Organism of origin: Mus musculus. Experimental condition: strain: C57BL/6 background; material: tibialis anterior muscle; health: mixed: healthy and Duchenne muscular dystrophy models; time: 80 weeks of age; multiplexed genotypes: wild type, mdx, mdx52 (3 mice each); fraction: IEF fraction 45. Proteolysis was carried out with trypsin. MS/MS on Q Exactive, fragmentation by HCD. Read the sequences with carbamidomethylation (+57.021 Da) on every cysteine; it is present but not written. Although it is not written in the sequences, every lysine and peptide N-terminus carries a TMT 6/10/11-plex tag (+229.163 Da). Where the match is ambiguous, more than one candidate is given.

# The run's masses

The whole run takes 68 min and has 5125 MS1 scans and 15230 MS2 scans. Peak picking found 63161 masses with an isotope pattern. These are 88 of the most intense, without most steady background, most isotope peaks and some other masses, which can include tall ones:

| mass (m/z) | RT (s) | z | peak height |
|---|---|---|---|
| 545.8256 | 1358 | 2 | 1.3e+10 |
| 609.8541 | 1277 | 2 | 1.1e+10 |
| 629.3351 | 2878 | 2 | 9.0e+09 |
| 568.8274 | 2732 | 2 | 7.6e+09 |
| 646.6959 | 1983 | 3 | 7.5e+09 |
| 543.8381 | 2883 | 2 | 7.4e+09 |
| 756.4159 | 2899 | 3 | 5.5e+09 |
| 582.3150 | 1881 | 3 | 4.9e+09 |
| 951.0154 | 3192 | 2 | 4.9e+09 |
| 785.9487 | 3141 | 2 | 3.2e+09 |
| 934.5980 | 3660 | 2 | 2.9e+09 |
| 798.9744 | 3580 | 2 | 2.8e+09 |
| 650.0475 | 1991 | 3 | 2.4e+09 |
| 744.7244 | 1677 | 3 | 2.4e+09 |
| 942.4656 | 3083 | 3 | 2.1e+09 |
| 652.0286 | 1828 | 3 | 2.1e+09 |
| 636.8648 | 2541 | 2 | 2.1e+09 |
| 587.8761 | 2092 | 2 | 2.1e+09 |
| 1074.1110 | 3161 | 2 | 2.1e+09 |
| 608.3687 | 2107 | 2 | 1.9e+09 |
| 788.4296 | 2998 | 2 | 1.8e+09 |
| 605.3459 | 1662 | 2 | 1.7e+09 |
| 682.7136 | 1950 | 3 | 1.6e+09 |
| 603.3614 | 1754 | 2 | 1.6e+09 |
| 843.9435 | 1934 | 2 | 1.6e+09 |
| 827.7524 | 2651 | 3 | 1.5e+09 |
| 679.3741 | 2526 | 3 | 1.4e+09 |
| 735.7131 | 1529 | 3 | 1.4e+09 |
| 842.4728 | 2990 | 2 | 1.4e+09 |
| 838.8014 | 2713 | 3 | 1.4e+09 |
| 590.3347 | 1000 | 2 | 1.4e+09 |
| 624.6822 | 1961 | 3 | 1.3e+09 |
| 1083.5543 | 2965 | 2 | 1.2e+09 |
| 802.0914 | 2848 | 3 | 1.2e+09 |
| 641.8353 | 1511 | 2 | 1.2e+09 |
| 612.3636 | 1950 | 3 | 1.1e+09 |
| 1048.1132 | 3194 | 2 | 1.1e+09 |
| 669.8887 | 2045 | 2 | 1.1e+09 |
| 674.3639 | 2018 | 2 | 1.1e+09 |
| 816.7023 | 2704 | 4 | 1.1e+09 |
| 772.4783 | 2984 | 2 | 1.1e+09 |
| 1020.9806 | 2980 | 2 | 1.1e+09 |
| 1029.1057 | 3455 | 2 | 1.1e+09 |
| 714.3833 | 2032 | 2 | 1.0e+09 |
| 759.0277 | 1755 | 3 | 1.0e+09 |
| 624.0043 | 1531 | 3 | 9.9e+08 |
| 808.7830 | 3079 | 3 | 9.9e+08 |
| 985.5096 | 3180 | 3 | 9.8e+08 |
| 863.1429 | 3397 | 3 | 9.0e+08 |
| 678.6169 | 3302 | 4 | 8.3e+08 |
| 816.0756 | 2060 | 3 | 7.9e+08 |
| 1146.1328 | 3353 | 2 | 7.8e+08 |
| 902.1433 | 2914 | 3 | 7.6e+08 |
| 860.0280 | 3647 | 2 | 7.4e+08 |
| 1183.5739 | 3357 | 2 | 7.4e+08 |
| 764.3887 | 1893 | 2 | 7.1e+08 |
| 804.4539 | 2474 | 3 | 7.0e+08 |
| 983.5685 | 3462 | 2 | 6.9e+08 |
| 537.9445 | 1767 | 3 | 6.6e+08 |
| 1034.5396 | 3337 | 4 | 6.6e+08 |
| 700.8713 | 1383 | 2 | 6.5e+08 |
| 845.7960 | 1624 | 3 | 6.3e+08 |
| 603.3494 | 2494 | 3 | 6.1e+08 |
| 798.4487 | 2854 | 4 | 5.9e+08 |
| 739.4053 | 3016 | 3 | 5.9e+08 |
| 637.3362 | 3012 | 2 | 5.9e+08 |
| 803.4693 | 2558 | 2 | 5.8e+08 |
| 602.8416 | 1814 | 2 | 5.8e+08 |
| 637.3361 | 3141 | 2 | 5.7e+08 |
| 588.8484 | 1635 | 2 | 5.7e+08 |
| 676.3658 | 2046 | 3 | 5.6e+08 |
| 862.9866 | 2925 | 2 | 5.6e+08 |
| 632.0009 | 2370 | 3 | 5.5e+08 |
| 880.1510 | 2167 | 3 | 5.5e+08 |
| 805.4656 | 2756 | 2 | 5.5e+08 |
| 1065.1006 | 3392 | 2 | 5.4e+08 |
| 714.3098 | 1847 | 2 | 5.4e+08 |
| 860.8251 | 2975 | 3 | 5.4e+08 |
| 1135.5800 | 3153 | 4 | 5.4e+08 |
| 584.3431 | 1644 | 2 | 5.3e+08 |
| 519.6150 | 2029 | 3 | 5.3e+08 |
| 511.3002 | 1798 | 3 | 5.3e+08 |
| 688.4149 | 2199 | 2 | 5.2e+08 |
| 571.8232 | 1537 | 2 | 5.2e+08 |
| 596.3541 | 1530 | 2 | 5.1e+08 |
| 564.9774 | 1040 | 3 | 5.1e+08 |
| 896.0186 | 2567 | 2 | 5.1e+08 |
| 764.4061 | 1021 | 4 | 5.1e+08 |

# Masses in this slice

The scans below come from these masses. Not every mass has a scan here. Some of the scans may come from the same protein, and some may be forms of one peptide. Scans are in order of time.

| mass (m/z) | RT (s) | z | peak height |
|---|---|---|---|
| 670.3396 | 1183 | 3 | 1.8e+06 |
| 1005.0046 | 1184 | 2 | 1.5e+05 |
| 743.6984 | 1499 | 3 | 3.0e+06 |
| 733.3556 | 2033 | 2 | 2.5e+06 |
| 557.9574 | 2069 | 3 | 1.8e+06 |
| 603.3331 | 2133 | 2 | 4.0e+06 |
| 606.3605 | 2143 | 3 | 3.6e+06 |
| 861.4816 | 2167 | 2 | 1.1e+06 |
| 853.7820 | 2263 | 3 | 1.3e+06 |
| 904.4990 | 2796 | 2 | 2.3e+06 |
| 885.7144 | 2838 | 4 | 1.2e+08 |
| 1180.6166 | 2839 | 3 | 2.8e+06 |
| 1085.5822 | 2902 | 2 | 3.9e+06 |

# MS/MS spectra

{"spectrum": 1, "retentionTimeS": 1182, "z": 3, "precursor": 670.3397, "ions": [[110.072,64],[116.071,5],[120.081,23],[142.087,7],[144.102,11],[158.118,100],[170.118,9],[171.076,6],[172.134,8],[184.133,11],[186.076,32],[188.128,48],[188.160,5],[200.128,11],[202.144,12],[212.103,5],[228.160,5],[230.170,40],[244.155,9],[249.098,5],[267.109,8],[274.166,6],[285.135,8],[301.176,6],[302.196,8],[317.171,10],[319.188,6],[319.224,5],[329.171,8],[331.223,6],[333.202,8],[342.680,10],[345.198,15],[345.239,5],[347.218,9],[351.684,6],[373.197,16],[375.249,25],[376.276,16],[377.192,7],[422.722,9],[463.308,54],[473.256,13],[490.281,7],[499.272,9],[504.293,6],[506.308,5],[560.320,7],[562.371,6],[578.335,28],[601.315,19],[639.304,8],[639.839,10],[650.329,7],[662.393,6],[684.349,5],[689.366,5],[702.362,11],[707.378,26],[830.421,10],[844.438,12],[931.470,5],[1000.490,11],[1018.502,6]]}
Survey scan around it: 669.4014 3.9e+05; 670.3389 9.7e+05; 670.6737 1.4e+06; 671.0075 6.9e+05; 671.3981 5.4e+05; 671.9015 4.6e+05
Call: DQQTQTSFHEDSK (99%)
What each peak is:
| m/z | ion |
|---|---|
| 110.072 | Imm-H |
| 120.081 | Imm-F |
| 230.170 | tag ion |
| 345.198 | b1 |
| 376.276 | y1 |
| 422.722 | y5^2 |
| 463.308 | y2 |
| 473.256 | b2 |
| 560.320 | y3-H2O |
| 578.335 | y3 |
| 601.315 | b3 |
| 684.349 | b4-H2O |
| 689.366 | y4-H2O |
| 702.362 | b4 |
| 707.378 | y4 |
| 830.421 | b5 |
| 844.438 | y5 |
| 931.470 | b6 |
| 1000.490 | b7-H2O |
| 1018.502 | b7 |

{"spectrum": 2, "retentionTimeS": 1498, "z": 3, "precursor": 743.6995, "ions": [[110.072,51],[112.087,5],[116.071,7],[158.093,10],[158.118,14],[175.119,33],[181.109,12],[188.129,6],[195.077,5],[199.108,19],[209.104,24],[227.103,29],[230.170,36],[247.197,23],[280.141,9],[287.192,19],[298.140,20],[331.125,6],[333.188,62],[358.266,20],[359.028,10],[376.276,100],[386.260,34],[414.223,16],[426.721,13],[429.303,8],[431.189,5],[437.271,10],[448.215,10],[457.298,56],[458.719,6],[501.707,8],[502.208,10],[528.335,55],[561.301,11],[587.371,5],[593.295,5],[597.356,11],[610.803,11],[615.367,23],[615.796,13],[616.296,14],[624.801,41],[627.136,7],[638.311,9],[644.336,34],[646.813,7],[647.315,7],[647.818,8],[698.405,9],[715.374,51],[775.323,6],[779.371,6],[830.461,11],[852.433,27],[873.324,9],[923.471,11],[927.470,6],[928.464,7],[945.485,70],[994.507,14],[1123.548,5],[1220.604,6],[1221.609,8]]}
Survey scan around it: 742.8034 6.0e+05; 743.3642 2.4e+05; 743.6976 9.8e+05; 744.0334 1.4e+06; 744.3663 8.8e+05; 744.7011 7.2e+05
Call: GVAASTNDPEAAHAM(+15.99)LDSAR (99%)
What each peak is:
| m/z | ion |
|---|---|
| 110.072 | Imm-H |
| 112.087 | Imm-R-NH3 |
| 158.093 | y1-NH3 |
| 175.119 | y1 |
| 181.109 | internal AH-CO |
| 199.108 | internal PE-CO |
| 209.104 | internal AH |
| 227.103 | internal PE |
| 230.170 | tag ion |
| 280.141 | internal AAH |
| 287.192 | b1 |
| 298.140 | internal PEA |
| 331.125 | internal TND |
| 333.188 | y3 |
| 358.266 | a2 |
| 386.260 | b2 |
| 426.721 | y8-CH4SO^2 |
| 429.303 | a3 |
| 431.189 | y4-NH3 |
| 448.215 | y4 |
| 457.298 | b3 |
| 458.719 | y8^2 |
| 528.335 | b4 |
| 561.301 | y5 |
| 587.371 | a5 |
| 597.356 | b5-H2O |
| 615.367 | b5 |
| 644.336 | y6-CH4SO |
| 698.405 | b6-H2O |
| 715.374 | y7-CH4SO |
| 779.371 | y7 |
| 830.461 | b7 |
| 852.433 | y8-CH4SO |
| 923.471 | y9-CH4SO |
| 927.470 | b8-H2O |
| 928.464 | b8-NH3 |
| 945.485 | b8 |
| 994.507 | y10-CH4SO |
| 1123.548 | y11-CH4SO |
| 1220.604 | y12-CH4SO |
| 1221.609 | y12-CH4SO M+1 |

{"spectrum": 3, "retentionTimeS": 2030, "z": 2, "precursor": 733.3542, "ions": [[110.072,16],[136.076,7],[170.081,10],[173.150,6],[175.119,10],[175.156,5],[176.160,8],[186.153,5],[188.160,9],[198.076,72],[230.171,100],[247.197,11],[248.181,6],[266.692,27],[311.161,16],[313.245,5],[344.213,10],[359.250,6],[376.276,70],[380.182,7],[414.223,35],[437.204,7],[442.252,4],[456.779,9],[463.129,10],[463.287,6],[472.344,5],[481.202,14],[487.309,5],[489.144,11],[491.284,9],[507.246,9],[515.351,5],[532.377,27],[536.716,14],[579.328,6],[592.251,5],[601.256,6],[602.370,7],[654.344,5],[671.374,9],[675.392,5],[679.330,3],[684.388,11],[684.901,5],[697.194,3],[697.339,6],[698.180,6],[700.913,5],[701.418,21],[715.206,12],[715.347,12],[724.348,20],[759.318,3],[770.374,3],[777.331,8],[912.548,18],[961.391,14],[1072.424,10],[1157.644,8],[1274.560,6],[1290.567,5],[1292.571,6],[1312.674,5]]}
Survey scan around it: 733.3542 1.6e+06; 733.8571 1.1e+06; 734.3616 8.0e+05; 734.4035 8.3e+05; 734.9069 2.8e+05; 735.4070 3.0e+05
Call: no reliable match

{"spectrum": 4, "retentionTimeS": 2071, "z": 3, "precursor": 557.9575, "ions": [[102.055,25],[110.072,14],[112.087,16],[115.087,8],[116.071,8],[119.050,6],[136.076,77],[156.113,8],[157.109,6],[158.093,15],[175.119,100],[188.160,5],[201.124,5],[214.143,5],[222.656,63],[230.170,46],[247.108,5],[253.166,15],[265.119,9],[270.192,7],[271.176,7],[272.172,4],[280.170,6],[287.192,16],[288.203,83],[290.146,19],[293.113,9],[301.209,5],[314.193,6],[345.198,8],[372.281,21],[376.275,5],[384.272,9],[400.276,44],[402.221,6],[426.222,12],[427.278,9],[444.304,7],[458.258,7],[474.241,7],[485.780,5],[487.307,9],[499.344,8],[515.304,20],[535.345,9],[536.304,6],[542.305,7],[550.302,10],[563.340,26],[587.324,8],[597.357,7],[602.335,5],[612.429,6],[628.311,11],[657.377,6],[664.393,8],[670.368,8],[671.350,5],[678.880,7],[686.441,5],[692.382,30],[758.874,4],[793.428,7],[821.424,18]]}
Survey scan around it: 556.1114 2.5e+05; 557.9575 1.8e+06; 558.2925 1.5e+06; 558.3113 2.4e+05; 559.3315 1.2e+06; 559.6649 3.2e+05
Call: GIYEEYEDIRR (99%)
What each peak is:
| m/z | ion |
|---|---|
| 102.055 | Imm-E |
| 112.087 | Imm-R-NH3 |
| 136.076 | Imm-Y |
| 157.109 | y1-H2O |
| 158.093 | y1-NH3 |
| 175.119 | y1 |
| 214.143 | y3-NH3^2 |
| 222.656 | y3^2 |
| 230.170 | tag ion |
| 265.119 | internal YE-CO |
| 270.192 | internal IR |
| 280.170 | y4^2 |
| 287.192 | b1 |
| 293.113 | internal YE |
| 314.193 | y2-NH3 |
| 372.281 | a2 |
| 400.276 | b2 |
| 426.222 | y6^2 |
| 427.278 | y3-NH3 |
| 444.304 | y3 |
| 535.345 | a3 |
| 542.305 | y4-NH3 |
| 563.340 | b3 |
| 670.368 | y5-H2O |
| 671.350 | y5-NH3 |
| 692.382 | b4 |
| 793.428 | a5 |
| 821.424 | b5 |

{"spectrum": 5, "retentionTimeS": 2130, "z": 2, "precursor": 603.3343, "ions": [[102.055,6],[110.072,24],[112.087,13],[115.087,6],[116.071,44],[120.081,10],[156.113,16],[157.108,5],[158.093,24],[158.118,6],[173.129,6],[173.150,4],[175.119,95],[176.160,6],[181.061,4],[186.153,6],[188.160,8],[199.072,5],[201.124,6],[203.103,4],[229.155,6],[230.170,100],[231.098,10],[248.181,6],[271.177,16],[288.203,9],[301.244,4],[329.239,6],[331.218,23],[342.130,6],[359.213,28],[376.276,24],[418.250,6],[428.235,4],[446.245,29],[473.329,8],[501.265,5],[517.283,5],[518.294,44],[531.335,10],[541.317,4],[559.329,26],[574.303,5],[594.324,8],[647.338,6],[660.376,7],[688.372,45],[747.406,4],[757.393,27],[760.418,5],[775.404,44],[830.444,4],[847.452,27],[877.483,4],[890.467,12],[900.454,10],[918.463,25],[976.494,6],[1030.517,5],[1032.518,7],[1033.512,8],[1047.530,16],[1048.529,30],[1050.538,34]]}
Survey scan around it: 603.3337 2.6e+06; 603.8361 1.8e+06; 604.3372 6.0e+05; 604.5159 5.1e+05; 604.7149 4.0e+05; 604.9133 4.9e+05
Call: ESIESE(+14.02)IR (90%)
What each peak is:
| m/z | ion |
|---|---|
| 102.055 | Imm-E |
| 112.087 | Imm-R-NH3 |
| 157.108 | y1-H2O |
| 158.093 | y1-NH3 |
| 173.129 | internal SI-CO |
| 175.119 | y1 |
| 201.124 | internal SI |
| 203.103 | internal SE(+14.02)-CO |
| 230.170 | tag ion |
| 231.098 | internal SE(+14.02) |
| 271.177 | y2-NH3 |
| 288.203 | y2 |
| 331.218 | a1 |
| 359.213 | b1 |
| 418.250 | a2 |
| 428.235 | b2-H2O |
| 446.245 | b2 |
| 501.265 | y4-NH3 |
| 518.294 | y4 |
| 531.335 | a3 |
| 541.317 | b3-H2O |
| 559.329 | b3 |
| 594.324 | precursor-H2O^2 |
| 647.338 | y5 |
| 660.376 | a4 |
| 688.372 | b4 |
| 747.406 | a5 |
| 757.393 | b5-H2O |
| 760.418 | y6 |
| 775.404 | b5 |
| 847.452 | y7 |
| 890.467 | a6 |
| 900.454 | b6-H2O |
| 918.463 | b6 |

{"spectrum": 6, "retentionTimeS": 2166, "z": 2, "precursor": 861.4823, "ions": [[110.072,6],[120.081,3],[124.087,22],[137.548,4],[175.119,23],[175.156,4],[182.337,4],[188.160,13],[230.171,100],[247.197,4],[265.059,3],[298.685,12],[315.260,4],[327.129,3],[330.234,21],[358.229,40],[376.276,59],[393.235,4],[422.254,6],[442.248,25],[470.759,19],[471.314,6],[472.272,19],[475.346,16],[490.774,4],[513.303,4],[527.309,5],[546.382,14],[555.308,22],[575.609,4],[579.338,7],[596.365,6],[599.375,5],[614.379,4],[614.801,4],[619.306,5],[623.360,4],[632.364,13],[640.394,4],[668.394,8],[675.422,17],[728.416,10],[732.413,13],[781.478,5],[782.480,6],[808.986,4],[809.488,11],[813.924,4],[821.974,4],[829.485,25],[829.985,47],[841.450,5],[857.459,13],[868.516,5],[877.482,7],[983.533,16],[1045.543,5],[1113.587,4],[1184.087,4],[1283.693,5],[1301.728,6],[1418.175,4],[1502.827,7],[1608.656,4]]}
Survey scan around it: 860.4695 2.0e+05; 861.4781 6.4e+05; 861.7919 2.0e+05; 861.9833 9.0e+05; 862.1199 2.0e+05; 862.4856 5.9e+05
Call: QNM(+15.99)ILSDEAVK (99%)
What each peak is:
| m/z | ion |
|---|---|
| 230.171 | tag ion |
| 330.234 | a1 |
| 358.229 | b1 |
| 376.276 | y1 |
| 472.272 | b2 |
| 475.346 | y2 |
| 546.382 | y3 |
| 555.308 | b3-CH4SO |
| 619.306 | b3 |
| 668.394 | b4-CH4SO |
| 675.422 | y4 |
| 781.478 | b5-CH4SO |
| 829.485 | precursor-CH4SO^2 |
| 829.985 | precursor-CH4SO^2 M+1 |
| 877.482 | y6 |
| 983.533 | b7-CH4SO |

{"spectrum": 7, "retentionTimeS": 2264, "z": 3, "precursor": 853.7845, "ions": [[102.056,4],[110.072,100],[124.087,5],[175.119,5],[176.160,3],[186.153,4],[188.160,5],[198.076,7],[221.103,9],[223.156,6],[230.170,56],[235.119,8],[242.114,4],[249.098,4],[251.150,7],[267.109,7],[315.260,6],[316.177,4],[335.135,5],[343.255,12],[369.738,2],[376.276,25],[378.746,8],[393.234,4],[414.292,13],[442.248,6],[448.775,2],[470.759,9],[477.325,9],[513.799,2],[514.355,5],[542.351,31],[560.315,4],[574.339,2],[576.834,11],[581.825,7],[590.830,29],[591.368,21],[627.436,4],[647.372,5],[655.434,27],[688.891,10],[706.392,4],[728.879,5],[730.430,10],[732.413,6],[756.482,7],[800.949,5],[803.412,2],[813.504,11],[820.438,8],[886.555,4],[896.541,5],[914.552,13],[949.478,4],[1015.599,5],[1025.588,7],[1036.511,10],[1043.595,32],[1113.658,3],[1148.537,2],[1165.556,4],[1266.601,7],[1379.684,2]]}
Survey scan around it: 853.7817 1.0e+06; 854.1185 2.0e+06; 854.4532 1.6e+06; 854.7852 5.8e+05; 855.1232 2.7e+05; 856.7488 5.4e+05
Call: LAQITGTEHLTESENDNTK (99%)
What each peak is:
| m/z | ion |
|---|---|
| 102.056 | Imm-E |
| 110.072 | Imm-H |
| 223.156 | internal HL-CO |
| 230.170 | tag ion |
| 249.098 | internal EH-H2O |
| 251.150 | internal HL |
| 267.109 | internal EH |
| 315.260 | a1 |
| 343.255 | b1 |
| 376.276 | y1 |
| 414.292 | b2 |
| 477.325 | y2 |
| 514.355 | a3 |
| 542.351 | b3 |
| 574.339 | y3-NH3 |
| 581.825 | b9-H2O^2 |
| 590.830 | b9^2 |
| 591.368 | y3 |
| 627.436 | a4 |
| 647.372 | b10^2 |
| 655.434 | b4 |
| 688.891 | b11-H2O^2 |
| 706.392 | y4 |
| 756.482 | b5 |
| 803.412 | y5-NH3 |
| 813.504 | b6 |
| 820.438 | y5 |
| 886.555 | a7 |
| 896.541 | b7-H2O |
| 914.552 | b7 |
| 949.478 | y6 |
| 1015.599 | a8 |
| 1025.588 | b8-H2O |
| 1036.511 | y7 |
| 1043.595 | b8 |
| 1148.537 | y8-NH3 |
| 1165.556 | y8 |
| 1266.601 | y9 |
| 1379.684 | y10 |

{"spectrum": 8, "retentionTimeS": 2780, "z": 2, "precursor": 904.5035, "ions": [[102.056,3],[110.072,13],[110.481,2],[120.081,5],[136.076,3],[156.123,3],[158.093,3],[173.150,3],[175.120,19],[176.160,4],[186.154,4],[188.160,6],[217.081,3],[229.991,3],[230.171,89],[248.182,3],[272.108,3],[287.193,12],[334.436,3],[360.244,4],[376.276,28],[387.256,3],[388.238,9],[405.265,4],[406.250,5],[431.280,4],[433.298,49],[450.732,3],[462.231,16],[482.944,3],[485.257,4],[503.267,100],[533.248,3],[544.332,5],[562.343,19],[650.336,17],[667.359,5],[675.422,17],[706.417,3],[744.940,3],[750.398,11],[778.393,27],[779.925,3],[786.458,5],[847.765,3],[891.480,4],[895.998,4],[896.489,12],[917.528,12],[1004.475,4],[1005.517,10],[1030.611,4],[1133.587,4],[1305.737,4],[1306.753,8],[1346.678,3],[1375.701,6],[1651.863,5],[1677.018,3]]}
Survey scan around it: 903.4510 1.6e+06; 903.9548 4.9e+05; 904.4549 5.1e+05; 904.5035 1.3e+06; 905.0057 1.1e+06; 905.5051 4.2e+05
Call: GTDFQLNQLEGK (99%)
What each peak is:
| m/z | ion |
|---|---|
| 102.056 | Imm-E |
| 120.081 | Imm-F |
| 217.081 | internal TD |
| 230.171 | tag ion |
| 287.193 | b1 |
| 360.244 | a2 |
| 376.276 | y1 |
| 388.238 | b2 |
| 433.298 | y2 |
| 485.257 | b3-H2O |
| 503.267 | b3 |
| 544.332 | y3-H2O |
| 562.343 | y3 |
| 650.336 | b4 |
| 675.422 | y4 |
| 750.398 | a5 |
| 778.393 | b5 |
| 786.458 | y5-NH3 |
| 891.480 | b6 |
| 895.998 | precursor-NH3^2 |
| 917.528 | y6 |
| 1005.517 | b7 |
| 1030.611 | y7 |
| 1133.587 | b8 |
| 1305.737 | y9 |
| 1375.701 | b10 |

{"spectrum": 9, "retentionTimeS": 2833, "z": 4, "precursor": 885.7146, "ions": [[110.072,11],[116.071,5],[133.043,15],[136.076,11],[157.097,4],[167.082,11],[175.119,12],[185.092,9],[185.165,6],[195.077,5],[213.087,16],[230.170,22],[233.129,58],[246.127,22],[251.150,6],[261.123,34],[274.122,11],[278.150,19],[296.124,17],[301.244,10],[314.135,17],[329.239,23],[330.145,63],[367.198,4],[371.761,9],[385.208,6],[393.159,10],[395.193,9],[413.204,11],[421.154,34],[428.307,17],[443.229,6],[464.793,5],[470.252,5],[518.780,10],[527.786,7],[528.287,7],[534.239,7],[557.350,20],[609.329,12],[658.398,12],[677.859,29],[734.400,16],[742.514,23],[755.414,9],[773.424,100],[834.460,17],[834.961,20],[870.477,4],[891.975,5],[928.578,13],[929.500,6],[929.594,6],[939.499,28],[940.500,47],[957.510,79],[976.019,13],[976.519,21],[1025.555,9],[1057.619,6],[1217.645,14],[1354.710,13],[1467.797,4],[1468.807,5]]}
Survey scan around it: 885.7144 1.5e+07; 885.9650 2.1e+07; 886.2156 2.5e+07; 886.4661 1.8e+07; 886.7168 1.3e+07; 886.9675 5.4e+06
Call: VVETDPSPYCIVAPDTVIHCEGEPIKR (99%)
What each peak is:
| m/z | ion |
|---|---|
| 110.072 | Imm-H |
| 133.043 | Imm-C(cam) |
| 136.076 | Imm-Y |
| 157.097 | internal PS-CO |
| 167.082 | internal PS-H2O |
| 175.119 | y1 |
| 185.092 | internal PS |
| 213.087 | internal DP |
| 230.170 | tag ion |
| 233.129 | internal PY-CO |
| 246.127 | internal CI-CO |
| 251.150 | internal IH |
| 261.123 | internal PY |
| 274.122 | internal CI |
| 296.124 | internal TDP-H2O |
| 301.244 | a1 |
| 314.135 | internal TDP |
| 329.239 | b1 |
| 371.761 | y4^2 |
| 413.204 | internal PDTV |
| 421.154 | internal PYC |
| 428.307 | b2 |
| 464.793 | y6^2 |
| 534.239 | internal PYCI |
| 557.350 | b3 |
| 609.329 | y8^2 |
| 658.398 | b4 |
| 677.859 | y9^2 |
| 734.400 | y10^2 |
| 742.514 | y4 |
| 755.414 | b5-H2O |
| 773.424 | b5 |
| 834.460 | y12^2 |
| 834.961 | y12^2 M+1 |
| 870.477 | b6 |
| 891.975 | y13^2 |
| 928.578 | y6 |
| 939.499 | b7-H2O |
| 940.500 | y14^2 |
| 957.510 | b7 |
| 976.019 | y15^2 |
| 976.519 | y15^2 M+1 |
| 1025.555 | y16^2 |
| 1057.619 | y7 |
| 1354.710 | y9 |
| 1467.797 | y10 |
| 1468.807 | y10 M+1 |

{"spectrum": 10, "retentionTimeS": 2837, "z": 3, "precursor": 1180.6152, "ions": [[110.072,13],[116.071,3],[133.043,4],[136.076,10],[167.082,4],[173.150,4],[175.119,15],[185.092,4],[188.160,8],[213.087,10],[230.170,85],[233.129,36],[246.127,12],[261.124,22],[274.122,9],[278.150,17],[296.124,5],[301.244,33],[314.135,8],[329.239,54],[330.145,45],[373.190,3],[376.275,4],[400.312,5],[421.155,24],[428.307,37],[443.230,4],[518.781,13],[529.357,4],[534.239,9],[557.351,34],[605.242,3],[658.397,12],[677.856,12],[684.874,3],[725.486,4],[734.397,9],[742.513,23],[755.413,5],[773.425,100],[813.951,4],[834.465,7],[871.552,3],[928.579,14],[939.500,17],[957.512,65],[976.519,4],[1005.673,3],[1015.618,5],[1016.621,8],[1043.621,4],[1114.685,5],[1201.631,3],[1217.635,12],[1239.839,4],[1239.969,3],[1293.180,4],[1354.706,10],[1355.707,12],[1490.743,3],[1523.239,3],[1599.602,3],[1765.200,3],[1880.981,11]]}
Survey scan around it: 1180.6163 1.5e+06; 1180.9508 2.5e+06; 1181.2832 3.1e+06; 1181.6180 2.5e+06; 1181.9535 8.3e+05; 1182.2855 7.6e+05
The same neutral mass as scan 9, in a different charge state and at about the same time. Recurring here: that scan's b7, y1, y4, y6, y9, y9^2, y10^2 and y12^2.
Call: VVETDPSPYCIVAPDTVIHCEGEPIKR (99%)
What each peak is:
| m/z | ion |
|---|---|
| 110.072 | Imm-H |
| 133.043 | Imm-C(cam) |
| 136.076 | Imm-Y |
| 167.082 | internal PS-H2O |
| 175.119 | y1 |
| 185.092 | internal PS |
| 213.087 | internal DP |
| 230.170 | tag ion |
| 233.129 | internal PY-CO |
| 246.127 | internal CI-CO |
| 261.124 | internal PY |
| 274.122 | internal CI |
| 296.124 | internal TDP-H2O |
| 301.244 | a1 |
| 314.135 | internal TDP |
| 329.239 | b1 |
| 373.190 | internal CIV |
| 400.312 | a2 |
| 421.155 | internal PYC |
| 428.307 | b2 |
| 529.357 | a3 |
| 534.239 | internal PYCI |
| 557.351 | b3 |
| 605.242 | internal PSPYC |
| 658.397 | b4 |
| 677.856 | y9^2 |
| 725.486 | y4-NH3 |
| 734.397 | y10^2 |
| 742.513 | y4 |
| 755.413 | b5-H2O |
| 773.425 | b5 |
| 834.465 | y12^2 |
| 871.552 | y5 |
| 928.579 | y6 |
| 939.500 | b7-H2O |
| 957.512 | b7 |
| 1217.635 | b9 |
| 1354.706 | y9 |
| 1355.707 | y9 M+1 |
| 1490.743 | b11 |

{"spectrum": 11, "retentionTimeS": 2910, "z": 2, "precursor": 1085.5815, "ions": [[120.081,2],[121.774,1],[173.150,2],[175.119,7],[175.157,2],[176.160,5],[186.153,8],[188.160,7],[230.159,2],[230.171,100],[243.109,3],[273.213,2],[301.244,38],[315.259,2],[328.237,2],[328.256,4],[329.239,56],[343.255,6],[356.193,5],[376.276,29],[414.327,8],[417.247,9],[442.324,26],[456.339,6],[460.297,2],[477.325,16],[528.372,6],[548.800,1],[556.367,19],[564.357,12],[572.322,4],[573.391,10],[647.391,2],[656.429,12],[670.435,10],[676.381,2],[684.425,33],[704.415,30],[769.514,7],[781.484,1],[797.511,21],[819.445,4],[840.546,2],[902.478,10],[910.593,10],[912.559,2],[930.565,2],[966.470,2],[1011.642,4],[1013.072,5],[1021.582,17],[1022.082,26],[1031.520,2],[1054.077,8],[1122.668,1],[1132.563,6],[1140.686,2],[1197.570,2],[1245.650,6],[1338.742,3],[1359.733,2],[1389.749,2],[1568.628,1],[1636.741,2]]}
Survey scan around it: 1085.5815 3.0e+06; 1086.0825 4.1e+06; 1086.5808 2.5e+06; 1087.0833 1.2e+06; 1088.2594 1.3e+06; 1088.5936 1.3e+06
Call: VINQILTEM(+15.99)DGM(+15.99)STK (99%)
What each peak is:
| m/z | ion |
|---|---|
| 230.171 | tag ion |
| 243.109 | internal NQ |
| 301.244 | a1 |
| 329.239 | b1 |
| 356.193 | internal INQ |
| 376.276 | y1 |
| 414.327 | a2 |
| 442.324 | b2 |
| 460.297 | y2-NH3 |
| 477.325 | y2 |
| 528.372 | a3 |
| 556.367 | b3 |
| 564.357 | y3 |
| 647.391 | y4-CH4SO |
| 656.429 | a4 |
| 684.425 | b4 |
| 704.415 | y5-CH4SO |
| 769.514 | a5 |
| 797.511 | b5 |
| 819.445 | y6-CH4SO |
| 910.593 | b6 |
| 1011.642 | b7 |
| 1122.668 | b8-H2O |
| 1140.686 | b8 |
| 1338.742 | b10-CH4SO |

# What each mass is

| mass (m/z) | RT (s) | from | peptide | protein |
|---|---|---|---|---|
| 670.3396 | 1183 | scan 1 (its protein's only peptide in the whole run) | DQQTQTSFHEDSK | Jcad (rests on one peptide) |
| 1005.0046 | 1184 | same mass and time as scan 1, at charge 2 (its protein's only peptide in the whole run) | DQQTQTSFHEDSK | Jcad (rests on one peptide) |
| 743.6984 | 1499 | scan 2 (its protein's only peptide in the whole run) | GVAASTNDPEAAHAM(+15.99)LDSAR | Tln2 (rests on one peptide) |
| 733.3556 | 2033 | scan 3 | unassigned | - |
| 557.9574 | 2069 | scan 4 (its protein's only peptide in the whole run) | GIYEEYEDIRR | Ptpn9 (rests on one peptide) |
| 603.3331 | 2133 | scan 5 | ESIESE(+14.02)IR | Vcp |
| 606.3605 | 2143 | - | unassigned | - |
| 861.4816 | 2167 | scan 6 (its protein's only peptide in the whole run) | QNM(+15.99)ILSDEAVK | Mia3 (rests on one peptide) |
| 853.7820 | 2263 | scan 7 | LAQITGTEHLTESENDNTK | Pdlim5 |
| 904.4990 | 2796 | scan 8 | GTDFQLNQLEGK | Tf |
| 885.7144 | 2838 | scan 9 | VVETDPSPYCIVAPDTVIHCEGEPIKR | Vcp |
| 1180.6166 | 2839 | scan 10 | VVETDPSPYCIVAPDTVIHCEGEPIKR | Vcp |
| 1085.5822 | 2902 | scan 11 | VINQILTEM(+15.99)DGM(+15.99)STK | Vcp |

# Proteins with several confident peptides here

- Scans 5, 9, 10 and 11: 3 peptides of Transitional endoplasmic reticulum ATPase (Vcp, Q01853). These scans cover residues 165-191, 600-614 and 701-708 of its 806 residues.